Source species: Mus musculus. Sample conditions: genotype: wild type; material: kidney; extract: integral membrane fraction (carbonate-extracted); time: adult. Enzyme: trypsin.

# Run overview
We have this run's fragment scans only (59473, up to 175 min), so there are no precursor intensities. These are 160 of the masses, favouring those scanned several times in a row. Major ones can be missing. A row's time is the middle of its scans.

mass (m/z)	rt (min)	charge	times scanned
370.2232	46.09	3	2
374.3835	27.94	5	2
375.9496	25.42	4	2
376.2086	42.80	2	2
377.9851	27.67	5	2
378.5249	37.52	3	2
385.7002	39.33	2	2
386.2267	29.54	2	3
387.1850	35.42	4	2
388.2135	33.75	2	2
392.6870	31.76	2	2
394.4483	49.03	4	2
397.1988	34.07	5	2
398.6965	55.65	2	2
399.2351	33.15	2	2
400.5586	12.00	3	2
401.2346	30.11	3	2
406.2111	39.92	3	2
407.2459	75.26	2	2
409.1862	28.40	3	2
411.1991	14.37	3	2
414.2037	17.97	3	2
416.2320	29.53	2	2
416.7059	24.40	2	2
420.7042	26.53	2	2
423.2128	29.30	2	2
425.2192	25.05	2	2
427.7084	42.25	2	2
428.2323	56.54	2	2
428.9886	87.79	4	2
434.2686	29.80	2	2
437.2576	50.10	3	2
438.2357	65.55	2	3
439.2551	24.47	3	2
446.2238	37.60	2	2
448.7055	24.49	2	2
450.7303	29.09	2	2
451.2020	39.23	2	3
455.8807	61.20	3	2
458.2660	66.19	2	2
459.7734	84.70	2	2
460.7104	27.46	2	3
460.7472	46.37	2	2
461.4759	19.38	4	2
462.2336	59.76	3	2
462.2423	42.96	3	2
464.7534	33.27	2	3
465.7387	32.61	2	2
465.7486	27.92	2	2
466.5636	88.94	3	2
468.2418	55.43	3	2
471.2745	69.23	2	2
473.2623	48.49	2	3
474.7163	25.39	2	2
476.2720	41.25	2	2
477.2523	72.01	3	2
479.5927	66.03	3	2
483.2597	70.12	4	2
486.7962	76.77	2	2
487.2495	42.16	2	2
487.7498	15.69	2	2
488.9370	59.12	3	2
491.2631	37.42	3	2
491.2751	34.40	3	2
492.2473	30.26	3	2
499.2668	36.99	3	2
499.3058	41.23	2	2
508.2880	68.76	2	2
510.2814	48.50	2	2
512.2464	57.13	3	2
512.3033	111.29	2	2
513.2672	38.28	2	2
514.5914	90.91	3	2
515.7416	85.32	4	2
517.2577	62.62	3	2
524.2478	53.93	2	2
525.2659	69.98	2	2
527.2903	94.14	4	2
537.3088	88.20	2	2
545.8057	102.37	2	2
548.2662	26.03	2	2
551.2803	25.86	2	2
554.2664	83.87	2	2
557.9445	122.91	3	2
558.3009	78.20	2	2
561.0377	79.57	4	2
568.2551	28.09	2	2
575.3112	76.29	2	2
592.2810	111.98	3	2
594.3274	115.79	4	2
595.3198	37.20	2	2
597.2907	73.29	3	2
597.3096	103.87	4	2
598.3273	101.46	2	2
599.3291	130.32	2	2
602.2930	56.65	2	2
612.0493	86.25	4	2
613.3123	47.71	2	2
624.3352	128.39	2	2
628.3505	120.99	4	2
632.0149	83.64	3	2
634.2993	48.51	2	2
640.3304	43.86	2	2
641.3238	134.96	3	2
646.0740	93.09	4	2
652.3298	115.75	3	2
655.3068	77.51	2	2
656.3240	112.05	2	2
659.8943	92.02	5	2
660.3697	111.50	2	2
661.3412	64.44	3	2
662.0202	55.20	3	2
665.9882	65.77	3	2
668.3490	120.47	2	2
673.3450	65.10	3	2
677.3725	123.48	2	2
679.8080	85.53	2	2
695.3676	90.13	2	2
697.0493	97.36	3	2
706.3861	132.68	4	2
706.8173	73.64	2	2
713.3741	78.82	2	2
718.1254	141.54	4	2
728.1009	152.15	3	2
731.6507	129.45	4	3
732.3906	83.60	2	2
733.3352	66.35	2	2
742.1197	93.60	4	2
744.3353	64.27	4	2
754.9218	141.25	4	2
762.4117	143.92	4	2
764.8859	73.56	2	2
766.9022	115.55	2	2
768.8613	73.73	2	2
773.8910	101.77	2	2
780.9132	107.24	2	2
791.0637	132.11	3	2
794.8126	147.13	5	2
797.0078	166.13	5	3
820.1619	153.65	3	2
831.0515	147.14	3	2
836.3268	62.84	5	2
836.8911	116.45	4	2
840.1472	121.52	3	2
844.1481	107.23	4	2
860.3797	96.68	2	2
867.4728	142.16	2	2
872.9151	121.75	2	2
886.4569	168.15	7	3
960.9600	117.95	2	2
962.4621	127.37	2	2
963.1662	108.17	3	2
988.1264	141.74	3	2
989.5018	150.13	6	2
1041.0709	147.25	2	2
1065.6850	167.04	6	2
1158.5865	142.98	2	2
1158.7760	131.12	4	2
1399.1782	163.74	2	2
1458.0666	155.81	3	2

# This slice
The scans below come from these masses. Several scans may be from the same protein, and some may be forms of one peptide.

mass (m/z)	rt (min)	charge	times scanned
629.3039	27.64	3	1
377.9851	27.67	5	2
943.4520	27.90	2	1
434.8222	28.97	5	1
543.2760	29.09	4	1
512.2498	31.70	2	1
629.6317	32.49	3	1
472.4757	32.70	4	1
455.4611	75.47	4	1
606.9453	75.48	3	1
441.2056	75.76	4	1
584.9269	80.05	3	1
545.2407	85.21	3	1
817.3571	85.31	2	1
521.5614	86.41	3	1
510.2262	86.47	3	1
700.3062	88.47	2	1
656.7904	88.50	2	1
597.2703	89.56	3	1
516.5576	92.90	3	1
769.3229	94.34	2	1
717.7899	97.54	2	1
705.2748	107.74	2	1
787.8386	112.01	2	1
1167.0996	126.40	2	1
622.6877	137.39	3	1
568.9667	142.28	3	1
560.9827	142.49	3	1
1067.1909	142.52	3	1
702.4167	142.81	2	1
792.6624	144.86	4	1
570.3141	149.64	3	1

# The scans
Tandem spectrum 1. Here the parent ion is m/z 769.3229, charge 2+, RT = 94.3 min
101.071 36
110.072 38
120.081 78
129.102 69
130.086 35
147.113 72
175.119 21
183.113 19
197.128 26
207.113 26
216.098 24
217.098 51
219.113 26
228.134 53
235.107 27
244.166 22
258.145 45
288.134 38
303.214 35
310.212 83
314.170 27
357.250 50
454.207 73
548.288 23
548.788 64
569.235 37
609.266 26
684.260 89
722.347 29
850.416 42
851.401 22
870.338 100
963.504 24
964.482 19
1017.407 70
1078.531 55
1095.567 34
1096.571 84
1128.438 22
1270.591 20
Peak annotations:
- y1 +K, 147.113
- y2 +R, 303.214
- y3 +C(+47.98), 454.207
- y4 +D, 569.235
- y5 +D, 684.260
- y6 +W, 870.338
- y7 +F, 1017.407
- b2 +FS, 235.107
- y1-18, 129.102
- y1-17, 130.086
- y8-17, 1128.438
- b2-18, 217.098
- b3-18, 288.134
- a2, 207.113
- int(SQ), 216.098
- Imm-Q, 101.071
- Imm-F, 120.081
Best hit: FSASQFWDDC(+47.98)RK (confidence 90%)
Protein: Long-chain fatty acid transport protein 2 (Slc27a2, O35488)

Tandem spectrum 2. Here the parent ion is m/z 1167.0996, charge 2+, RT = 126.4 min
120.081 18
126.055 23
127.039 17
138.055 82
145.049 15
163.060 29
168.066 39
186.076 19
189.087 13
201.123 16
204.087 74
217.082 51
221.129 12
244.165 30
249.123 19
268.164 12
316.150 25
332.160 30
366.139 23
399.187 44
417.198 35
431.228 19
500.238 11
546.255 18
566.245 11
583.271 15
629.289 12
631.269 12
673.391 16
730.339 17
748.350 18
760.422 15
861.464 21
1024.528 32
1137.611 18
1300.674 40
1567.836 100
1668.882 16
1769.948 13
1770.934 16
Peak annotations:
- y2 +PK, 244.165
- y7, 673.391
- y8 +S, 760.422
- y9 +T, 861.464
- y10 +Y, 1024.528
- y11 +I, 1137.611
- y12 +Y, 1300.674
- y15 +PAV, 1567.836
- y16 +T, 1668.882
- y17 +T, 1769.948
- b2 +SE, 217.082
- b3 +V, 316.150
- b4 +T, 417.198
- b4-18, 399.187
- b5-18, 546.255
- b7-18, 748.350
- a2, 189.087
- int(VT), 201.123
- int(TF-28), 221.129
- int(TF), 249.123
- int(PAV), 268.164
- int(PAVY), 431.228
- Imm-F, 120.081
Best hit: SEVTFTTPAVYIYTSGTTGLPK (confidence 99%)
Protein: Long-chain fatty acid transport protein 2 (Slc27a2, O35488)

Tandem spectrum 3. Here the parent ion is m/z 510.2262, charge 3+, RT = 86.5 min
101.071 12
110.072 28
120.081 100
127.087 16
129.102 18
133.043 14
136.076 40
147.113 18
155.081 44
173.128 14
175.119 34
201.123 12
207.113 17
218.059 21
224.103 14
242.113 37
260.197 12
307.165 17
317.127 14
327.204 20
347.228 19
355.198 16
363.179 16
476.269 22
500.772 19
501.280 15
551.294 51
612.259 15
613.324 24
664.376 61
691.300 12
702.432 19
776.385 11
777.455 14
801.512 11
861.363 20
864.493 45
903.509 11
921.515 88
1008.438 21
Peak annotations:
- y1 +K, 147.113
- y6, 861.363
- y7 +F, 1008.438
- y9^2 +SQ, 612.259
- y11^2 +SA, 691.300
- y1-18, 129.102
- a2, 207.113
- Imm-Q, 101.071
- Imm-F, 120.081
- Imm-C(cam), 133.043
Best hit: FSASQFWD(-18.01)DC(+57.02)RK (confidence 20%); or FSASQFWDD(-18.01)C(+57.02)RK (confidence 20%); or another sequence or form (confidence 60%)
Protein: Long-chain fatty acid transport protein 2 (Slc27a2, O35488), if the peptide is right

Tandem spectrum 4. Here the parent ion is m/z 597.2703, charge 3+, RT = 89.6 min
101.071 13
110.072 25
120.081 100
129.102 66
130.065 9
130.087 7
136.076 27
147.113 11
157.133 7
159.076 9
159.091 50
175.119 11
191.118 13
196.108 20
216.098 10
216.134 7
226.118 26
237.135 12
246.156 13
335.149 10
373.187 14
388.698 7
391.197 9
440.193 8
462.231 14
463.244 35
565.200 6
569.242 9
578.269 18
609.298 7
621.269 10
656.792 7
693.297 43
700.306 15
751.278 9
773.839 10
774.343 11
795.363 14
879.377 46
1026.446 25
Peak annotations:
- y1 +K, 147.113
- y3 +C(+57.02)R, 463.244
- y4 +D, 578.269
- y5 +D, 693.297
- y6 +W, 879.377
- y6^2, 440.193
- y7 +F, 1026.446
- y9^2 +SQ, 621.269
- y10^2 +A, 656.792
- y11^2 +S, 700.306
- y12^2 +F, 773.839
- b3 +(+27.99)-SKF, 391.197
- y1-18, 129.102
- y1-17, 130.087
- y8-17^2, 569.242
- b2-18, 226.118
- b3-18, 373.187
- a2, 216.134
- int(SA), 159.076
- int(SQ), 216.098
- Imm-Q, 101.071
- Imm-F, 120.081
- Imm-W, 159.091
- y12^2 iso1, 774.343
Best hit: (+27.99)-SKFSASQFWDDC(+57.02)RK (confidence 85%); or another sequence or form (confidence 15%)
Protein: Long-chain fatty acid transport protein 2 (Slc27a2, O35488)

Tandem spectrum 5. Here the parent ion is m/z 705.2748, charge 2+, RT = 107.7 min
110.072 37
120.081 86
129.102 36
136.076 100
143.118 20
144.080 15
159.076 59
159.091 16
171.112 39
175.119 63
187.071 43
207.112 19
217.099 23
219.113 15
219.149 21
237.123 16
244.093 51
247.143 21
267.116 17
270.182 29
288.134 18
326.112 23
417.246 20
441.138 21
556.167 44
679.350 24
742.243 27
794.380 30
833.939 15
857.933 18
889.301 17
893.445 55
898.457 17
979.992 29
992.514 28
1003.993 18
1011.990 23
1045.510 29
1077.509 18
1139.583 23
Relative to scan 1, the neutral mass is about 128.10 Da lighter. Moved by the same mass: that scan's y2 to 175.119 (y1 here), y3 to 326.112 (y2 here), y4 to 441.138 (y3 here), y5 to 556.167 (y4 here), y6 to 742.243 (y5 here).
Peak annotations:
- y1 +R, 175.119
- y2 +C(+47.98), 326.112
- y3 +D, 441.138
- y4 +D, 556.167
- y5 +W, 742.243
- y6 +F, 889.301
- b2-18, 217.099
- b3-18, 288.134
- a2, 207.112
- Imm-F, 120.081
- Imm-W, 159.091
Best hit: FSASQFWDDC(+47.98)R (confidence 90%)
Protein: Long-chain fatty acid transport protein 2 (Slc27a2, O35488)

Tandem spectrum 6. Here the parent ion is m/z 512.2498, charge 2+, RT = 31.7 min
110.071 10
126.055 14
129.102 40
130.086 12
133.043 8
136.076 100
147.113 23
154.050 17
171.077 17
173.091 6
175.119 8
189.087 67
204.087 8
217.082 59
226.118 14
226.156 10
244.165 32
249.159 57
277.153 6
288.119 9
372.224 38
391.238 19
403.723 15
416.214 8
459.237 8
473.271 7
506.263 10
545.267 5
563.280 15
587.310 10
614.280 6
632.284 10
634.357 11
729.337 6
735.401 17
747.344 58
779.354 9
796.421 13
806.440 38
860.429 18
Peak annotations:
- y1 +K, 147.113
- y3 +PQ, 372.224
- y4 +T, 473.271
- y5 +N, 587.310
- y6 +C(+57.02), 747.344
- y7 +L, 860.429
- b2 +YL, 277.153
- y1-18, 129.102
- y1-17, 130.086
- y6-18, 729.337
- a2, 249.159
- Imm-C(cam), 133.043
- Imm-Y, 136.076
Best hit: YLC(+57.02)NTPQK (confidence 99%)
Protein: Long-chain fatty acid transport protein 2 (Slc27a2, O35488)

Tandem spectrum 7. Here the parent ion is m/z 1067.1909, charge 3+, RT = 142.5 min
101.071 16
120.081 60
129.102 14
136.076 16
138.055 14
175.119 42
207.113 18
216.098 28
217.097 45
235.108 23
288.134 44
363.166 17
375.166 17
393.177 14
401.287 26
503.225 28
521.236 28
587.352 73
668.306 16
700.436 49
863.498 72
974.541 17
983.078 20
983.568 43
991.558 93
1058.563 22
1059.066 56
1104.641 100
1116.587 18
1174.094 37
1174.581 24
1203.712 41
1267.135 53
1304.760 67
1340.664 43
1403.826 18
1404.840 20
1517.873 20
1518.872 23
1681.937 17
Peak annotations:
- y1 +R, 175.119
- y3 +LL, 401.287
- y5 +GE, 587.352
- y6 +I, 700.436
- y7 +Y, 863.498
- y8 +Q, 991.558
- y9 +I, 1104.641
- y10 +V, 1203.712
- y11 +T, 1304.760
- y12 +V, 1403.826
- y13 +N, 1517.873
- y16^2 +RKY, 983.078
- y17^2 +C(+47.98), 1058.563
- b2 +FS, 235.108
- b4 +AS, 393.177
- b5 +Q, 521.236
- b6 +F, 668.306
- b2-18, 217.097
- b3-18, 288.134
- b4-18, 375.166
- b5-18, 503.225
- a2, 207.113
- int(SQ), 216.098
- int(SQF), 363.166
- Imm-Q, 101.071
- Imm-F, 120.081
- Imm-Y, 136.076
- y17^2 iso1, 1059.066
- y12 iso1, 1404.840
- y13 iso1, 1518.872
Best hit: FSASQFWDDC(+47.98)RKYNVTVIQYIGELLR (confidence 80%); or another sequence or form (confidence 20%)
Protein: Long-chain fatty acid transport protein 2 (Slc27a2, O35488), if the peptide is right

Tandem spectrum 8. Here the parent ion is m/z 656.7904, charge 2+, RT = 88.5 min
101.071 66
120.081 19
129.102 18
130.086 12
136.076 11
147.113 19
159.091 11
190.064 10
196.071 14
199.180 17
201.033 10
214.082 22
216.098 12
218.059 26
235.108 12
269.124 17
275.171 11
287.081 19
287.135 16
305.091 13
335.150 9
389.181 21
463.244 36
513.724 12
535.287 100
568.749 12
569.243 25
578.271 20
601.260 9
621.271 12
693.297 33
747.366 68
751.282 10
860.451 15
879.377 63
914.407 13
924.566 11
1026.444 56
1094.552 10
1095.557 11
Compared with scan 4, this peptide measures about 477.22 Da lighter. Shared peaks include that scan's y1, y3, y4, y5, y6, y7 and y9^2.
Peak annotations:
- y1 +K, 147.113
- y3 +C(+57.02)R, 463.244
- y4 +D, 578.271
- y5 +D, 693.297
- y6 +W, 879.377
- y7 +F, 1026.444
- y7^2, 513.724
- y9^2 +SQ, 621.271
- b3 +ASQ, 287.135
- y1-18, 129.102
- y1-17, 130.086
- y8-18^2, 568.749
- y8-17^2, 569.243
- b3-18, 269.124
- int(SQ), 216.098
- Imm-Q, 101.071
- Imm-F, 120.081
- Imm-W, 159.091
Best hit: ASQFWDDC(+57.02)RK (confidence 99%)
Protein: Long-chain fatty acid transport protein 2 (Slc27a2, O35488)

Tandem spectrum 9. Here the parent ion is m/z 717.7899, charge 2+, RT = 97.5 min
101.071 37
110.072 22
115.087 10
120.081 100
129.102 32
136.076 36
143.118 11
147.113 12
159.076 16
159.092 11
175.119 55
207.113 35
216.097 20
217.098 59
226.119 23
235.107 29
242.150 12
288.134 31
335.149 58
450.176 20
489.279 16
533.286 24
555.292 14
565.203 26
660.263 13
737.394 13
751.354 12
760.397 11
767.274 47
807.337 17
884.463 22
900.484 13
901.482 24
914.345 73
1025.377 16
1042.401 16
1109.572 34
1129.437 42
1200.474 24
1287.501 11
Compared with scan 5, the neutral mass is about 25.03 Da heavier. Recurring here: scan 5's y1. Shifted by that mass: that scan's y5 to 767.274, y6 to 914.345.
Peak annotations:
- y1 +R, 175.119
- y2 +C(+57.02), 335.149
- y3 +D, 450.176
- y4 +D, 565.203
- y5 +W(+15.99), 767.274
- y6 +F, 914.345
- y7 +Q, 1042.401
- y8 +S, 1129.437
- y9 +A, 1200.474
- y10 +S, 1287.501
- b2 +FS, 235.107
- y7-17, 1025.377
- b2-18, 217.098
- b3-18, 288.134
- a2, 207.113
- int(SA), 159.076
- int(SQ), 216.097
- Imm-Q, 101.071
- Imm-F, 120.081
- Imm-W, 159.092
Best hit: FSASQFW(+15.99)DDC(+57.02)R (confidence 90%)
Protein: Long-chain fatty acid transport protein 2 (Slc27a2, O35488)

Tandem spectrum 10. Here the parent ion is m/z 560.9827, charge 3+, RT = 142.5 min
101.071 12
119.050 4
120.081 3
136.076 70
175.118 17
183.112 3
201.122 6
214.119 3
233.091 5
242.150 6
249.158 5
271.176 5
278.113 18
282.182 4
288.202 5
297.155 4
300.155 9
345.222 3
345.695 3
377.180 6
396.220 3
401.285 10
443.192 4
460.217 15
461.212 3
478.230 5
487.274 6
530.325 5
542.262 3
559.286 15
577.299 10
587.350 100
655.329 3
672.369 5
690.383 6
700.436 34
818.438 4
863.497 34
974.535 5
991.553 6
Peak annotations:
- y1 +R, 175.118
- y2 +L, 288.202
- y3 +L, 401.285
- y4 +E, 530.325
- y5 +G, 587.350
- y6 +I, 700.436
- y7 +Y, 863.497
- y8 +Q, 991.553
- b2 +YN, 278.113
- b3 +V, 377.180
- b4 +T, 478.230
- b5 +V, 577.299
- b6 +I, 690.383
- b7 +Q, 818.438
- y2-17, 271.176
- y8-17, 974.535
- y8-18^2, 487.274
- b4-18, 460.217
- b5-18, 559.286
- b6-18, 672.369
- int(VT-18), 183.112
- int(VT), 201.122
- int(NV), 214.119
- int(IQ), 242.150
- int(IGE), 300.155
- Imm-Q, 101.071
- Imm-Y, 136.076
Best hit: YNVTVIQYIGELLR (confidence 99%)
Protein: Long-chain fatty acid transport protein 2 (Slc27a2, O35488)

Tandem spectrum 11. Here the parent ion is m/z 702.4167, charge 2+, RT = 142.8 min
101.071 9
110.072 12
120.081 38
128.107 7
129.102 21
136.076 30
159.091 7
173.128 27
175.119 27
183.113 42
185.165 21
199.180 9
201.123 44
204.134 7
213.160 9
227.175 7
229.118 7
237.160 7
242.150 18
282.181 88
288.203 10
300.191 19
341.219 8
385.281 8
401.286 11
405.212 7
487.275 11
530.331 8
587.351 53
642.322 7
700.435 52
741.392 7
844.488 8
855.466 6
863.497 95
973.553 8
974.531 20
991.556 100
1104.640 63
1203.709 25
Relative to scan 10, the neutral mass is about 277.11 Da lighter. Shared peaks include scan 10's y1, y2, y3, y4, y5, y6, y7 and y8. Moved by the same mass: scan 10's b4 to 201.123 (b2 here), b5 to 300.191 (b3 here).
Peak annotations:
- y1 +R, 175.119
- y2 +L, 288.203
- y3 +L, 401.286
- y4 +E, 530.331
- y5 +G, 587.351
- y6 +I, 700.435
- y7 +Y, 863.497
- y8 +Q, 991.556
- y9 +I, 1104.640
- y10 +V, 1203.709
- b2 +VT, 201.123
- b3 +V, 300.191
- y8-18, 973.553
- y8-17, 974.531
- y8-18^2, 487.275
- b2-18, 183.113
- b3-18, 282.181
- a2, 173.128
- int(VI-28), 185.165
- int(LL-28), 199.180
- int(VI), 213.160
- int(LL), 227.175
- int(IQ), 242.150
- int(VIQ), 341.219
- int(IQY), 405.212
- Imm-Q, 101.071
- Imm-Y, 136.076
Best hit: VTVIQYIGELLR (confidence 99%)
Protein: Long-chain fatty acid transport protein 2 (Slc27a2, O35488)

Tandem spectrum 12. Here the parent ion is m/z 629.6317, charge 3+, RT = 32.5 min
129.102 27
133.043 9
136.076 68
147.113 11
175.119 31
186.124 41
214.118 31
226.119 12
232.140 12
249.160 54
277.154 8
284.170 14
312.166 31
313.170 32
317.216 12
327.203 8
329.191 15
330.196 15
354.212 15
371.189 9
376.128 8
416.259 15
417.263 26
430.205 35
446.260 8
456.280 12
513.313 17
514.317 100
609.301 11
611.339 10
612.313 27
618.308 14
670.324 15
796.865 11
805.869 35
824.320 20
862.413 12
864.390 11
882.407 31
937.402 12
Peak annotations:
- y1 +K, 147.113
- y2 +H, 284.170
- y5 +DRD, 670.324
- y7 +PN(+0.98), 882.407
- y10^2 +PQK, 618.308
- y13^2 +C(+57.02)NT, 805.869
- y14^2 +L, 862.413
- b2 +YL, 277.154
- y1-18, 129.102
- y7-18, 864.390
- y10-18^2, 609.301
- y13-18^2, 796.865
- a2, 249.160
- int(PQK), 354.212
- int(C(+57.02)NT), 376.128
- Imm-C(cam), 133.043
- Imm-Y, 136.076
Best hit: YLC(+57.02)NTPQKPN(+0.98)DRDHK (confidence 98%)
Protein: Long-chain fatty acid transport protein 2 (Slc27a2, O35488)

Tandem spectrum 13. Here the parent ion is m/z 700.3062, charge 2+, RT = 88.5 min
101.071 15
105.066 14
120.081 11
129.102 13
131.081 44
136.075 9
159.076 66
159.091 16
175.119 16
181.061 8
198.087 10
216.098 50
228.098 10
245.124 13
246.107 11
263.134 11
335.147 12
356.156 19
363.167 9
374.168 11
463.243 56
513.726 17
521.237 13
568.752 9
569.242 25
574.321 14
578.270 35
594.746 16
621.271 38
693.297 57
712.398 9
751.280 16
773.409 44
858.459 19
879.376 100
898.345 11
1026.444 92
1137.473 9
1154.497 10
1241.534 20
Relative to scan 8, this peptide measures about 87.03 Da heavier. Shared peaks include that scan's y3, y4, y5, y6, y7, y7^2 and y9^2. Moved by the same mass: that scan's b3 to 374.168 (b4 here).
Peak annotations:
- y3 +C(+57.02)RK, 463.243
- y4 +D, 578.270
- y5 +D, 693.297
- y6 +W, 879.376
- y7 +F, 1026.444
- y7^2, 513.726
- y8 +Q, 1154.497
- y9 +S, 1241.534
- y9^2, 621.271
- b2 +SA, 159.076
- b3 +S, 246.107
- b4 +Q, 374.168
- b5 +F, 521.237
- y1-18, 129.102
- y8-17, 1137.473
- y8-18^2, 568.752
- y8-17^2, 569.242
- b3-18, 228.098
- b4-18, 356.156
- a2, 131.081
- int(SQ-18), 198.087
- int(SQ), 216.098
- int(SQF), 363.167
- Imm-Q, 101.071
- Imm-F, 120.081
- Imm-W, 159.091
Best hit: SASQFWDDC(+57.02)RK (confidence 99%)
Protein: Long-chain fatty acid transport protein 2 (Slc27a2, O35488)

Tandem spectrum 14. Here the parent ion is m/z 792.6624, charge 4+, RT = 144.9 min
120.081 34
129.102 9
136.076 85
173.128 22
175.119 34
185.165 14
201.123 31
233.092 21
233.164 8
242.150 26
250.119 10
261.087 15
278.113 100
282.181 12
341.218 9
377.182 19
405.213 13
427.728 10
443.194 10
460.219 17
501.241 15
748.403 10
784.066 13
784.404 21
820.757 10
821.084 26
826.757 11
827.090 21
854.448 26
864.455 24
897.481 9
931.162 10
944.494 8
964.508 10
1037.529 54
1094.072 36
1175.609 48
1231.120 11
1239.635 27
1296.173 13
Against scan 10, the neutral mass is about 1486.69 Da heavier. Shared peaks include scan 10's b2, b3 and y1.
Peak annotations:
- y1 +R, 175.119
- y4 +PND, 501.241
- y7 +PQK, 854.448
- y7^2, 427.728
- y15^2, 944.494
- y17^2 +GE, 1037.529
- y18^2 +I, 1094.072
- y19^2 +Y, 1175.609
- y19^3, 784.066
- y20^2 +Q, 1239.635
- y20^3, 826.757
- y21^2 +I, 1296.173
- y21^3, 864.455
- y22^3 +V, 897.481
- y23^3 +T, 931.162
- b2 +YN, 278.113
- b3 +V, 377.182
- y20-17^2, 1231.120
- b2-17, 261.087
- b4-18, 460.219
- a2, 250.119
- int(VT-28), 173.128
- int(VT), 201.123
- int(IQ), 242.150
- int(VIQ), 341.218
- int(IQY), 405.213
- Imm-Y, 136.076
- y19^3 iso1, 784.404
- y20^3 iso1, 827.090
Best hit: YNVTVIQYIGELLRYLC(+57.02)NTPQKPNDR (confidence 90%)
Protein: Long-chain fatty acid transport protein 2 (Slc27a2, O35488)

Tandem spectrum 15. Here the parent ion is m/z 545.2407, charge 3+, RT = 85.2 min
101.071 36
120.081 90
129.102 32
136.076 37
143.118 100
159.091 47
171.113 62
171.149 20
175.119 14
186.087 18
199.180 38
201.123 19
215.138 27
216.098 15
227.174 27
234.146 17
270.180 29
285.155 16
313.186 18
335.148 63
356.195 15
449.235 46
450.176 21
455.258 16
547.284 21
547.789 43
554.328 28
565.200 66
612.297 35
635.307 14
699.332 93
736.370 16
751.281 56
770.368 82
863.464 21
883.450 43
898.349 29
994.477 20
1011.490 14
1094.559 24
Compared with scan 9, this peptide measures about 199.14 Da heavier. Shared peaks include that scan's y1, y2, y3 and y4.
Peak annotations:
- y1 +R, 175.119
- y2 +C(+57.02), 335.148
- y3 +D, 450.176
- y4 +D, 565.200
- y5 +W, 751.281
- y6 +F, 898.349
- Imm-Q, 101.071
- Imm-F, 120.081
- Imm-W, 159.091
Best hit: SKFSASQFWDDC(+57.02)R (confidence 99%)
Protein: Long-chain fatty acid transport protein 2 (Slc27a2, O35488)

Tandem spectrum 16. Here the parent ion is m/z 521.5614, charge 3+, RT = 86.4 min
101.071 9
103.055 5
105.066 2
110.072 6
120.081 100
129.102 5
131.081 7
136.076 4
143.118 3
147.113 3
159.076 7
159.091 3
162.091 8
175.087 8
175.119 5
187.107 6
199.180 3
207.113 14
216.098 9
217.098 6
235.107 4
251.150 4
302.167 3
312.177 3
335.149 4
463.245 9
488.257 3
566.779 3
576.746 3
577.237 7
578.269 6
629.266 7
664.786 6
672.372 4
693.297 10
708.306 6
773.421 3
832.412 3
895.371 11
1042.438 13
Compared with scan 9, this peptide measures about 128.10 Da heavier. The peaks in common include scan 9's b2. Shifted by that mass: scan 9's y2 to 463.245 (y3 here), y3 to 578.269 (y4 here), y4 to 693.297 (y5 here), y5 to 895.371 (y6 here), y6 to 1042.438 (y7 here).
Peak annotations:
- y1 +K, 147.113
- y3 +C(+57.02)R, 463.245
- y4 +D, 578.269
- y5 +D, 693.297
- y6 +W(+15.99), 895.371
- y7 +F, 1042.438
- y9^2 +SQ, 629.266
- y10^2 +A, 664.786
- y11^2 +S, 708.306
- b2 +FS, 235.107
- y1-18, 129.102
- y8-18^2, 576.746
- y8-17^2, 577.237
- b2-18, 217.098
- a2, 207.113
- int(SA-28), 131.081
- int(SA), 159.076
- int(SQ), 216.098
- Imm-Q, 101.071
- Imm-F, 120.081
- Imm-W, 159.091
Best hit: FSASQFW(+15.99)DDC(+57.02)RK (confidence 90%)
Protein: Long-chain fatty acid transport protein 2 (Slc27a2, O35488)

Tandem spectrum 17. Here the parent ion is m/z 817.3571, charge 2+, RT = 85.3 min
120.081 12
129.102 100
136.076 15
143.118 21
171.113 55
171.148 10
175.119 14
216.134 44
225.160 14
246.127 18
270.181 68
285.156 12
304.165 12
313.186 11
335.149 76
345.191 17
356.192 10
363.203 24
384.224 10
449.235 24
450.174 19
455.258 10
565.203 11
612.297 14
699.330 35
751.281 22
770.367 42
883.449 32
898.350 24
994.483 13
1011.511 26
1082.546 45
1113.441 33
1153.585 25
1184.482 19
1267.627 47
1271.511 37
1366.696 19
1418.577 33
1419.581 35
Same neutral mass as scan 15, at another charge and at about the same time. The peaks in common include scan 15's y1, y2, y3, y4, y5 and y6.
Peak annotations:
- y1 +R, 175.119
- y2 +C(+57.02), 335.149
- y3 +D, 450.174
- y4 +D, 565.203
- y5 +W, 751.281
- y6 +F, 898.350
- y8 +SQ, 1113.441
- y9 +A, 1184.482
- y10 +S, 1271.511
- y11 +F, 1418.577
- b2 +SK, 216.134
- b3 +F, 363.203
- b3-18, 345.191
- Imm-F, 120.081
- y11 iso1, 1419.581
Best hit: SKFSASQFWDDC(+57.02)R (confidence 99%)
Protein: Long-chain fatty acid transport protein 2 (Slc27a2, O35488)

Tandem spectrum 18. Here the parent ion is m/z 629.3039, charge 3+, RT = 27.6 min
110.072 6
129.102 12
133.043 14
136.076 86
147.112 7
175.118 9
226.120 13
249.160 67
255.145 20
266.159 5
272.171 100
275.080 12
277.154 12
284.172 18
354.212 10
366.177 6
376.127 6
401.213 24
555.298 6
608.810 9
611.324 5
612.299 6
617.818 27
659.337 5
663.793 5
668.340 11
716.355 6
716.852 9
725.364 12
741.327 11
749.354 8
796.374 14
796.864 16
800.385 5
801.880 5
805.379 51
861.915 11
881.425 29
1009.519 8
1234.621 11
Against scan 12, the neutral mass is about 0.98 Da lighter. The peaks in common include that scan's b2, y1 and y2. Moved by the same mass, divided by the ion's charge: that scan's y7 to 881.425, y10^2 to 617.818, y13^2 to 805.379, y14^2 to 861.915.
Peak annotations:
- y1 +K, 147.112
- y2 +H, 284.172
- y4 +RD, 555.298
- y7 +PND, 881.425
- y8 +K, 1009.519
- y10 +PQ, 1234.621
- y10^2, 617.818
- y11^2 +T, 668.340
- y12^2 +N, 725.364
- y13^2 +C(+57.02), 805.379
- y14^2 +L, 861.915
- b2 +YL, 277.154
- b13^2, 801.880
- y1-18, 129.102
- y2-18, 266.159
- y10-18^2, 608.810
- y11-18^2, 659.337
- y12-18^2, 716.355
- y12-17^2, 716.852
- y13-18^2, 796.374
- y13-17^2, 796.864
- a2, 249.160
- int(PQ), 226.120
- int(C(+57.02)N), 275.080
- int(PQK), 354.212
- int(C(+57.02)NT), 376.127
- Imm-H, 110.072
- Imm-C(cam), 133.043
- Imm-Y, 136.076
Best hit: YLC(+57.02)NTPQKPNDRDHK (confidence 99%)
Protein: Long-chain fatty acid transport protein 2 (Slc27a2, O35488)

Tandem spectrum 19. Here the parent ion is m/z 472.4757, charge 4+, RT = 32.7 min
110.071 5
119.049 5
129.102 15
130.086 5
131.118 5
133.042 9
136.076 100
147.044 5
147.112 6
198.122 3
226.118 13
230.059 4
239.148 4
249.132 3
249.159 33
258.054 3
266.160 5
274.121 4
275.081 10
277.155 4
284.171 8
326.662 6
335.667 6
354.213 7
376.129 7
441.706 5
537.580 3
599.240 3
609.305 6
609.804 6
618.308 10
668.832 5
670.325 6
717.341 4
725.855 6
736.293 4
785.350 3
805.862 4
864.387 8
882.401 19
Same neutral mass as scan 12, at another charge and at about the same time. Recurring here: that scan's b2, y1, y2, y5, y7, y10^2 and y13^2.
Peak annotations:
- y1 +K, 147.112
- y2 +H, 284.171
- y5 +DRD, 670.325
- y5^2, 335.667
- y6 +N(+0.98), 785.350
- y7 +P, 882.401
- y7^2, 441.706
- y10^2 +PQK, 618.308
- y11^2 +T, 668.832
- y12^2 +N, 725.855
- y13^2 +C(+57.02), 805.862
- y13^3, 537.580
- b2 +YL, 277.155
- y1-18, 129.102
- y1-17, 130.086
- y2-18, 266.160
- y5-18^2, 326.662
- y7-18, 864.387
- y10-18^2, 609.305
- y12-17^2, 717.341
- a2, 249.159
- int(PQ-28), 198.122
- int(PQ), 226.118
- int(LC(+57.02)), 274.121
- int(C(+57.02)N), 275.081
- int(PQK), 354.213
- int(C(+57.02)NT), 376.129
- int(PN(+0.98)DRD), 599.240
- Imm-H, 110.071
- Imm-C(cam), 133.042
- Imm-Y, 136.076
- y10-18^2 iso1, 609.804
Best hit: YLC(+57.02)NTPQKPN(+0.98)DRDHK (confidence 99%)
Protein: Long-chain fatty acid transport protein 2 (Slc27a2, O35488)

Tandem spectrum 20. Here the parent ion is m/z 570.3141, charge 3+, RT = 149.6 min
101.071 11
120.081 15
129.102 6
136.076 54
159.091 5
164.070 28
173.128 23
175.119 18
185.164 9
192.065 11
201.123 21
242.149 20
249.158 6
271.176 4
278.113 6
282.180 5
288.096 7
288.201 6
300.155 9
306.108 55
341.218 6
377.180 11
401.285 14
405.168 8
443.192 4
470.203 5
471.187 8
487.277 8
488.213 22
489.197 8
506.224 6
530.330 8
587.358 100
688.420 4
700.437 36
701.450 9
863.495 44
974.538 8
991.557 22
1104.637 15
Compared with scan 10, this peptide measures about 27.99 Da heavier. Shared peaks include that scan's y1, y2, y3, y4, y5, y6, y7 and y8. Moved by the same mass: scan 10's b2 to 306.108, b4 to 506.224.
Peak annotations:
- y1 +R, 175.119
- y2 +L, 288.201
- y3 +L, 401.285
- y4 +E, 530.330
- y5 +G, 587.358
- y6 +I, 700.437
- y7 +Y, 863.495
- y8 +Q, 991.557
- y9 +I, 1104.637
- b1 +(+27.99)-Y, 192.065
- b2 +N, 306.108
- b4 +VT, 506.224
- y2-17, 271.176
- y8-17, 974.538
- y8-18^2, 487.277
- b2-18, 288.096
- b4-18, 488.213
- b4-17, 489.197
- a1, 164.070
- a2, 278.113
- a3, 377.180
- int(VT-28), 173.128
- int(VT), 201.123
- int(IQ), 242.149
- int(IGE), 300.155
- int(VIQ), 341.218
- Imm-Q, 101.071
- Imm-Y, 136.076
Best hit: (+27.99)-YNVTVIQYIGELLR (confidence 90%)
Protein: Long-chain fatty acid transport protein 2 (Slc27a2, O35488)

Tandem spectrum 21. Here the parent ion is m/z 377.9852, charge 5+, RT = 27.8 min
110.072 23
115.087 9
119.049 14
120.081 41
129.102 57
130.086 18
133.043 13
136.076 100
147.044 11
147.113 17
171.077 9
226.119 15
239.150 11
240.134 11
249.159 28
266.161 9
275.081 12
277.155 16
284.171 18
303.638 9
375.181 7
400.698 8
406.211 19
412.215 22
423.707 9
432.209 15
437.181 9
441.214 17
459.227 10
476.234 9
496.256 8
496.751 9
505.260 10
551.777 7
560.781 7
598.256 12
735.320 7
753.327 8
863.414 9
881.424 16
Same neutral mass as scan 18, at another charge and at about the same time. Shared peaks include that scan's b2, y1, y2 and y7.
Peak annotations:
- y1 +K, 147.113
- y2 +H, 284.171
- y7, 881.424
- y7^2, 441.214
- y8^2 +K, 505.260
- y10^3 +PQ, 412.215
- b2 +YL, 277.155
- b3 +C(+57.02), 437.181
- b9^2, 551.777
- y1-18, 129.102
- y1-17, 130.086
- y2-18, 266.161
- y7-18, 863.414
- y7-18^2, 432.209
- y8-18^2, 496.256
- y8-17^2, 496.751
- y9-17^2, 560.781
- a2, 249.159
- int(PQ), 226.119
- int(C(+57.02)N), 275.081
- int(PNDRD), 598.256
- int(PNDRDH), 735.320
- Imm-H, 110.072
- Imm-C(cam), 133.043
- Imm-Y, 136.076
Best hit: YLC(+57.02)NTPQKPNDRDHK (confidence 99%)
Protein: Long-chain fatty acid transport protein 2 (Slc27a2, O35488)

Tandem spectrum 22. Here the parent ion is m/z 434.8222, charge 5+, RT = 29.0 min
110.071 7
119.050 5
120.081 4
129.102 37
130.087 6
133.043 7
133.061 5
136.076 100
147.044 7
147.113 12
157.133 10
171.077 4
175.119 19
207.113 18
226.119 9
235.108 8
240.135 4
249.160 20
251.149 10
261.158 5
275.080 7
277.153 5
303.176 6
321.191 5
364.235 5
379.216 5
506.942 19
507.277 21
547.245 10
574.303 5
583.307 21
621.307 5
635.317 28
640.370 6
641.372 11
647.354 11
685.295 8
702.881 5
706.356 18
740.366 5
Peak annotations:
- y1 +K, 147.113
- y9^2, 583.307
- y10^2 +K, 647.354
- y12^3 +PQ, 506.942
- b2 +YL, 277.153
- y1-18, 129.102
- y1-17, 130.087
- y9-18^2, 574.303
- a2, 249.160
- int(PQ), 226.119
- int(C(+57.02)N), 275.080
- Imm-H, 110.071
- Imm-C(cam), 133.043
- Imm-Y, 136.076
- y12^3 iso1, 507.277
Best hit: YLC(+57.02)NTPQKPNDRDH(+57.02)KVK (confidence 20%); or YLC(+57.02)NTPQKPNDRDHK(+57.02)VK (confidence 10%); or another sequence or form (confidence 70%)
Protein: Long-chain fatty acid transport protein 2 (Slc27a2, O35488), if the peptide is right

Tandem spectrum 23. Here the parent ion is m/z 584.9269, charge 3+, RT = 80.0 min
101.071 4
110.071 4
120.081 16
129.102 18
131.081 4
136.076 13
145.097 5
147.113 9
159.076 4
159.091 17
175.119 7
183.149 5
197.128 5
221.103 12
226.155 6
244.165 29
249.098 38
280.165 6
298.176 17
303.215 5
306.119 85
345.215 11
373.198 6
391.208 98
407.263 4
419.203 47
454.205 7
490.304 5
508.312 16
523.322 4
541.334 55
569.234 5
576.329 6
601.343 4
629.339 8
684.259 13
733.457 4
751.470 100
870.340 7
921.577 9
Peak annotations:
- y1 +K, 147.113
- y2 +R, 303.215
- y3 +C(+47.98), 454.205
- y4 +D, 569.234
- y5 +D, 684.259
- y6 +W, 870.340
- y1-18, 129.102
- Imm-Q, 101.071
- Imm-F, 120.081
- Imm-W, 159.091
Best hit: SKFSASQFWDDC(+47.98)RK (confidence 40%); or another sequence or form (confidence 60%)
Protein: Long-chain fatty acid transport protein 2 (Slc27a2, O35488), if the peptide is right

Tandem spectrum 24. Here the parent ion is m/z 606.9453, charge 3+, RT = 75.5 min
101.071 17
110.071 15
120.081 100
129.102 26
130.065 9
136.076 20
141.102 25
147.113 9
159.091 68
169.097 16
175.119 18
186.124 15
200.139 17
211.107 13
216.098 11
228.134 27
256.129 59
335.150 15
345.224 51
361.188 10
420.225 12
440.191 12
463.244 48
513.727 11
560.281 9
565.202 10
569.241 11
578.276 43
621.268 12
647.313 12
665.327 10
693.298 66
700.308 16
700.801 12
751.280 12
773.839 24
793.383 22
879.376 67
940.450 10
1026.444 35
Peak annotations:
- y1 +K, 147.113
- y3 +C(+57.02)R, 463.244
- y4 +D, 578.276
- y5 +D, 693.298
- y6 +W, 879.376
- y6^2, 440.191
- y7 +F, 1026.444
- y7^2, 513.727
- y9^2 +SQ, 621.268
- y11^2 +SA, 700.308
- y12^2 +F, 773.839
- b3 +(+57.02)-SKF, 420.225
- b6 +SAS, 665.327
- b7 +Q, 793.383
- b8 +F, 940.450
- y1-18, 129.102
- y8-17^2, 569.241
- b2-17, 256.129
- b5-18, 560.281
- b6-18, 647.313
- int(SQ), 216.098
- Imm-Q, 101.071
- Imm-F, 120.081
- Imm-W, 159.091
Best hit: (+57.02)-SKFSASQFWDDC(+57.02)RK (confidence 40%); or SK(+57.02)FSASQFWDDC(+57.02)RK (confidence 35%); or another sequence or form (confidence 25%)
Protein: Long-chain fatty acid transport protein 2 (Slc27a2, O35488), if the peptide is right

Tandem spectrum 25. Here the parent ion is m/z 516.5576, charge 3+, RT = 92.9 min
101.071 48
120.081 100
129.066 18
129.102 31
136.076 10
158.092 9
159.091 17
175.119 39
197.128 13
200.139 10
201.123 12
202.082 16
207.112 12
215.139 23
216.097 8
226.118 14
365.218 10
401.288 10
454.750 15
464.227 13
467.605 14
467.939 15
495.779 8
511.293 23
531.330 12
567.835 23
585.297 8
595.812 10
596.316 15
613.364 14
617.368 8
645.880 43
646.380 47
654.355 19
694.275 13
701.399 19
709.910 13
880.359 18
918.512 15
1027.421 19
Peak annotations:
- y3 +C(+57.02)R(+0.98)K, 464.227
- y5 +DD, 694.275
- y6 +W, 880.359
- y7 +F, 1027.421
- y1-18, 129.102
- a2, 207.112
- Imm-Q, 101.071
- Imm-F, 120.081
- Imm-W, 159.091
Best hit: FSASQFWDDC(+57.02)R(+0.98)K (confidence 40%); or another sequence or form (confidence 60%)
Protein: Long-chain fatty acid transport protein 2 (Slc27a2, O35488), if the peptide is right

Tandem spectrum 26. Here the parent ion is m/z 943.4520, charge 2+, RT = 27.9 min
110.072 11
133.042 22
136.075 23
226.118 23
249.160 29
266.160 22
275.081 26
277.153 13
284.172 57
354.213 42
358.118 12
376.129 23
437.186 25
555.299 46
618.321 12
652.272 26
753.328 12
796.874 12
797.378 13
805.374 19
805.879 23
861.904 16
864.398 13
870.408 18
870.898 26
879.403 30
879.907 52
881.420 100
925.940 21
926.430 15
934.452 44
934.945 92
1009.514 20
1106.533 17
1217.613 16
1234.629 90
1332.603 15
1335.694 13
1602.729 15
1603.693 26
Same neutral mass as scan 21, at another charge and at about the same time. Shared peaks include scan 21's b2, b3, y2 and y7.
Peak annotations:
- y2 +HK, 284.172
- y4 +RD, 555.299
- y7 +PND, 881.420
- y8 +K, 1009.514
- y10 +PQ, 1234.629
- y11 +T, 1335.694
- y13^2 +C(+57.02)N, 805.374
- y14^2 +L, 861.904
- b2 +YL, 277.153
- b3 +C(+57.02), 437.186
- b5 +NT, 652.272
- b13, 1602.729
- b14^2 +H, 870.408
- y2-18, 266.160
- y7-17, 864.398
- y10-17, 1217.613
- y13-17^2, 796.874
- a2, 249.160
- precursor-18^2, 934.452
- precursor-17^2, 934.945
- int(PQ), 226.118
- int(C(+57.02)N), 275.081
- int(PQK), 354.213
- int(C(+57.02)NT-18), 358.118
- int(C(+57.02)NT), 376.129
- Imm-H, 110.072
- Imm-C(cam), 133.042
- Imm-Y, 136.075
- y13-17^2 iso1, 797.378
- y13^2 iso1, 805.879
Best hit: YLC(+57.02)NTPQKPNDRDHK (confidence 99%)
Protein: Long-chain fatty acid transport protein 2 (Slc27a2, O35488)

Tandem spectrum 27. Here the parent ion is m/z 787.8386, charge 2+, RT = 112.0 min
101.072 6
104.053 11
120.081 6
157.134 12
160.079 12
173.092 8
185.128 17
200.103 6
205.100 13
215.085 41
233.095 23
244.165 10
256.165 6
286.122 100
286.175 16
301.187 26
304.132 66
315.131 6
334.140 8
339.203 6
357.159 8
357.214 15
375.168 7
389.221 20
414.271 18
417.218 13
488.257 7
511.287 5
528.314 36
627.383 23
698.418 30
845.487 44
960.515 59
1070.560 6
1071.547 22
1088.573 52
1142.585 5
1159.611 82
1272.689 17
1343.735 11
Peak annotations: none
Best hit: unidentified

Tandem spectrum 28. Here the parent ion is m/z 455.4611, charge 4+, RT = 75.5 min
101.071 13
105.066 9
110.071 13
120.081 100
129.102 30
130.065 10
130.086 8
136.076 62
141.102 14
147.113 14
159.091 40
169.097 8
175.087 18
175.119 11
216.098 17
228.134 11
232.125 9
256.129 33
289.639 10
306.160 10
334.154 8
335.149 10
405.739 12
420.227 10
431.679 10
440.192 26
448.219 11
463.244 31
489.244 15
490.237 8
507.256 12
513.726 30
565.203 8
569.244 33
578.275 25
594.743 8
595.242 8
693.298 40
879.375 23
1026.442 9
Against scan 4, the neutral mass is about 29.03 Da heavier. Shared peaks include scan 4's y1, y3, y4, y5, y6, y6^2 and y7. Shifted by that mass: scan 4's b3 to 420.227.
Peak annotations:
- y1 +K, 147.113
- y3 +C(+57.02)R, 463.244
- y3^2, 232.125
- y4 +D, 578.275
- y4^2, 289.639
- y5 +D, 693.298
- y6 +W, 879.375
- y6^2, 440.192
- y7 +F, 1026.442
- y7^2, 513.726
- b3 +(+57.02)-SKF, 420.227
- b4 +S, 507.256
- y1-18, 129.102
- y1-17, 130.086
- y6-17^2, 431.679
- y8-17^2, 569.244
- b2-17, 256.129
- b4-18, 489.244
- int(SQ), 216.098
- int(FW-28), 306.160
- int(FW), 334.154
- Imm-Q, 101.071
- Imm-F, 120.081
- Imm-W, 159.091
Best hit: (+57.02)-SKFSASQFWDDC(+57.02)RK (confidence 55%); or SK(+57.02)FSASQFWDDC(+57.02)RK (confidence 20%); or another sequence or form (confidence 25%)
Protein: Long-chain fatty acid transport protein 2 (Slc27a2, O35488), if the peptide is right

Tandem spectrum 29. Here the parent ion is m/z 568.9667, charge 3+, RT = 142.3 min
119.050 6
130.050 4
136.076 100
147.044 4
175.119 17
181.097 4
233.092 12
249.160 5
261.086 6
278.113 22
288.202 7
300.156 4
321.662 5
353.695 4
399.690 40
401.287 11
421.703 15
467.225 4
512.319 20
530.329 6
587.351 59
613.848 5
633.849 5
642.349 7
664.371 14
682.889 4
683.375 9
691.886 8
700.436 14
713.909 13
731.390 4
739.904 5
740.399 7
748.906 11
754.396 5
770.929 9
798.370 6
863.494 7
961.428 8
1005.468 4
Peak annotations: none
Best hit: no reliable match

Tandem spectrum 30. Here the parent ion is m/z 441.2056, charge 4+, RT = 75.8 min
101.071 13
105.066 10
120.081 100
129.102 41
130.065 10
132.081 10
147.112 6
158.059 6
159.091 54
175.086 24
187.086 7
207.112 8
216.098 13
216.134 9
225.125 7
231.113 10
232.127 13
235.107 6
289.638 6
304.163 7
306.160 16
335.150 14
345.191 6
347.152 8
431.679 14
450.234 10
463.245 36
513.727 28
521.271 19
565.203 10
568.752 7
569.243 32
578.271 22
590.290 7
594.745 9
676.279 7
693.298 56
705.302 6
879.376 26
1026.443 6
Against scan 4, the neutral mass is about 28.00 Da lighter. Recurring here: scan 4's y1, y3, y4, y5, y6 and y7.
Peak annotations:
- y1 +K, 147.112
- y3 +C(+57.02)R, 463.245
- y3^2, 232.127
- y4 +D, 578.271
- y4^2, 289.638
- y5 +D, 693.298
- y5^2, 347.152
- y6 +W, 879.376
- y7 +F, 1026.443
- y7^2, 513.727
- b2 +SK, 216.134
- b4 +FS, 450.234
- b5 +A, 521.271
- y1-18, 129.102
- y6-17^2, 431.679
- y8-18^2, 568.752
- y8-17^2, 569.243
- b3-18, 345.191
- b6-18, 590.290
- int(FS-28), 207.112
- int(SQ), 216.098
- int(FS), 235.107
- Imm-Q, 101.071
- Imm-F, 120.081
- Imm-W, 159.091
Best hit: SKFSASQFWDDC(+57.02)RK (confidence 99%)
Protein: Long-chain fatty acid transport protein 2 (Slc27a2, O35488)

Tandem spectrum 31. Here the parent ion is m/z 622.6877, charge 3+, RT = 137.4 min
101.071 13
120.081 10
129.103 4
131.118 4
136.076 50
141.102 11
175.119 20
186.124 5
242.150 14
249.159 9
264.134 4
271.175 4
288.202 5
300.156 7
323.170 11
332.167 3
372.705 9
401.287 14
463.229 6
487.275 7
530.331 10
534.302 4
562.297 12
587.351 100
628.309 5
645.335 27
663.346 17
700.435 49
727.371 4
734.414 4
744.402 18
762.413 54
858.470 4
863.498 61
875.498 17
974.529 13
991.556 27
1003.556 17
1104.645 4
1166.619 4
Peak annotations:
- y1 +R, 175.119
- y2 +L, 288.202
- y3 +L, 401.287
- y4 +E, 530.331
- y5 +G, 587.351
- y6 +I, 700.435
- y7 +Y, 863.498
- y8 +Q, 991.556
- y9 +I, 1104.645
- b1 +(+57.02)-K, 186.124
- b3 +YN, 463.229
- b4 +V, 562.297
- b5 +T, 663.346
- b6 +V, 762.413
- b7 +I, 875.498
- b8 +Q, 1003.556
- b9 +Y, 1166.619
- y2-17, 271.175
- y8-17, 974.529
- y8-18^2, 487.275
- b5-18, 645.335
- b5-18^2, 323.170
- b6-18, 744.402
- b6-18^2, 372.705
- b7-17, 858.470
- a4, 534.302
- a6, 734.414
- int(IQ), 242.150
- int(IGE), 300.156
- Imm-Q, 101.071
- Imm-Y, 136.076
Best hit: (+57.02)-KYNVTVIQYIGELLR (confidence 45%); or K(+57.02)YNVTVIQYIGELLR (confidence 45%)
Protein: Long-chain fatty acid transport protein 2 (Slc27a2, O35488)

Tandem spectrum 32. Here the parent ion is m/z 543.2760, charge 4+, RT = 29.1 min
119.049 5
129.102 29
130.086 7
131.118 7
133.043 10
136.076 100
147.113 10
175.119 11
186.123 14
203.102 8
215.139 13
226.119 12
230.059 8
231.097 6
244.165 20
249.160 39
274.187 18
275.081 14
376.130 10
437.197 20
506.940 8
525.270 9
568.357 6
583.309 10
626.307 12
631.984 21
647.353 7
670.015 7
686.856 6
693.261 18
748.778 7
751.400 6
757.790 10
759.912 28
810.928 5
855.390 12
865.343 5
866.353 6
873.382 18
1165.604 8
Peak annotations:
- y1 +K, 147.113
- y4 +H(+57.02)KV, 568.357
- y9, 1165.604
- y9^2, 583.309
- y10^2 +K, 647.353
- y12^2 +PQ, 759.912
- y12^3, 506.940
- y15^3 +C(+57.02)NT, 631.984
- y1-18, 129.102
- y1-17, 130.086
- y12-17^2, 751.400
- a2, 249.160
- int(PQ), 226.119
- int(C(+57.02)N), 275.081
- int(C(+57.02)NT), 376.130
- Imm-C(cam), 133.043
- Imm-Y, 136.076
Best hit: YLC(+57.02)NTPQKPNDRDH(+57.02)KVK (confidence 20%); or YLC(+57.02)NTPQKPNDRDHK(+57.02)VK (confidence 15%); or another sequence or form (confidence 65%)
Protein: Long-chain fatty acid transport protein 2 (Slc27a2, O35488), if the peptide is right

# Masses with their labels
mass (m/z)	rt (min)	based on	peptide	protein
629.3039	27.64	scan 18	YLC(+57.02)NTPQKPNDRDHK	Slc27a2
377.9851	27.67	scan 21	YLC(+57.02)NTPQKPNDRDHK	Slc27a2
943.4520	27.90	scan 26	YLC(+57.02)NTPQKPNDRDHK	Slc27a2
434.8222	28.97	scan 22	YLC(+57.02)NTPQKPNDRDH(+57.02)KVK (only a guess)	Slc27a2, if the peptide is right
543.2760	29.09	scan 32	YLC(+57.02)NTPQKPNDRDH(+57.02)KVK (only a guess)	Slc27a2, if the peptide is right
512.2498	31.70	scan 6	YLC(+57.02)NTPQK	Slc27a2
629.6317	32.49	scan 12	YLC(+57.02)NTPQKPN(+0.98)DRDHK	Slc27a2
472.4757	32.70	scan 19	YLC(+57.02)NTPQKPN(+0.98)DRDHK	Slc27a2
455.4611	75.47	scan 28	(+57.02)-SKFSASQFWDDC(+57.02)RK (uncertain)	Slc27a2, if the peptide is right
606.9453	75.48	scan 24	(+57.02)-SKFSASQFWDDC(+57.02)RK (only a guess)	Slc27a2, if the peptide is right
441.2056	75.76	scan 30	SKFSASQFWDDC(+57.02)RK	Slc27a2
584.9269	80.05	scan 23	SKFSASQFWDDC(+47.98)RK (only a guess)	Slc27a2, if the peptide is right
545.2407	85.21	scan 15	SKFSASQFWDDC(+57.02)R	Slc27a2
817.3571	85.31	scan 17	SKFSASQFWDDC(+57.02)R	Slc27a2
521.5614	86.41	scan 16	FSASQFW(+15.99)DDC(+57.02)RK	Slc27a2
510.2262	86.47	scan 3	FSASQFWD(-18.01)DC(+57.02)RK (only a guess)	Slc27a2, if the peptide is right
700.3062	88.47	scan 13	SASQFWDDC(+57.02)RK	Slc27a2
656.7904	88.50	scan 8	ASQFWDDC(+57.02)RK	Slc27a2
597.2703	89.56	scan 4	(+27.99)-SKFSASQFWDDC(+57.02)RK	Slc27a2
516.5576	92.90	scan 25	FSASQFWDDC(+57.02)R(+0.98)K (only a guess)	Slc27a2, if the peptide is right
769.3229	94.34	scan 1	FSASQFWDDC(+47.98)RK	Slc27a2
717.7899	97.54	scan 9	FSASQFW(+15.99)DDC(+57.02)R	Slc27a2
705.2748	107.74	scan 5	FSASQFWDDC(+47.98)R	Slc27a2
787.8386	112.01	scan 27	not assigned	-
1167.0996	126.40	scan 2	SEVTFTTPAVYIYTSGTTGLPK	Slc27a2
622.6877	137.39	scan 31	(+57.02)-KYNVTVIQYIGELLR (site uncertain)	Slc27a2
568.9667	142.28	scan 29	not assigned	-
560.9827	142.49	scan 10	YNVTVIQYIGELLR	Slc27a2
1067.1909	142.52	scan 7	FSASQFWDDC(+47.98)RKYNVTVIQYIGELLR (uncertain)	Slc27a2, if the peptide is right
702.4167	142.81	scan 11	VTVIQYIGELLR	Slc27a2
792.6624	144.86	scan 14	YNVTVIQYIGELLRYLC(+57.02)NTPQKPNDR	Slc27a2
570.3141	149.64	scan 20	(+27.99)-YNVTVIQYIGELLR	Slc27a2

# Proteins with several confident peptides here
- Scans 1, 2, 4, 5, 6, 8, 9, 10, 11, 12, 13, 14, 15, 16, 17, 18, 19, 20, 21, 26, 30 and 31: 13 peptides of Long-chain fatty acid transport protein 2 (Slc27a2, O35488). These scans cover residues 212-233 and 290-332 of its 620 residues. Scans 3, 7, 22, 23, 24, 25, 28 and 32 may belong here too.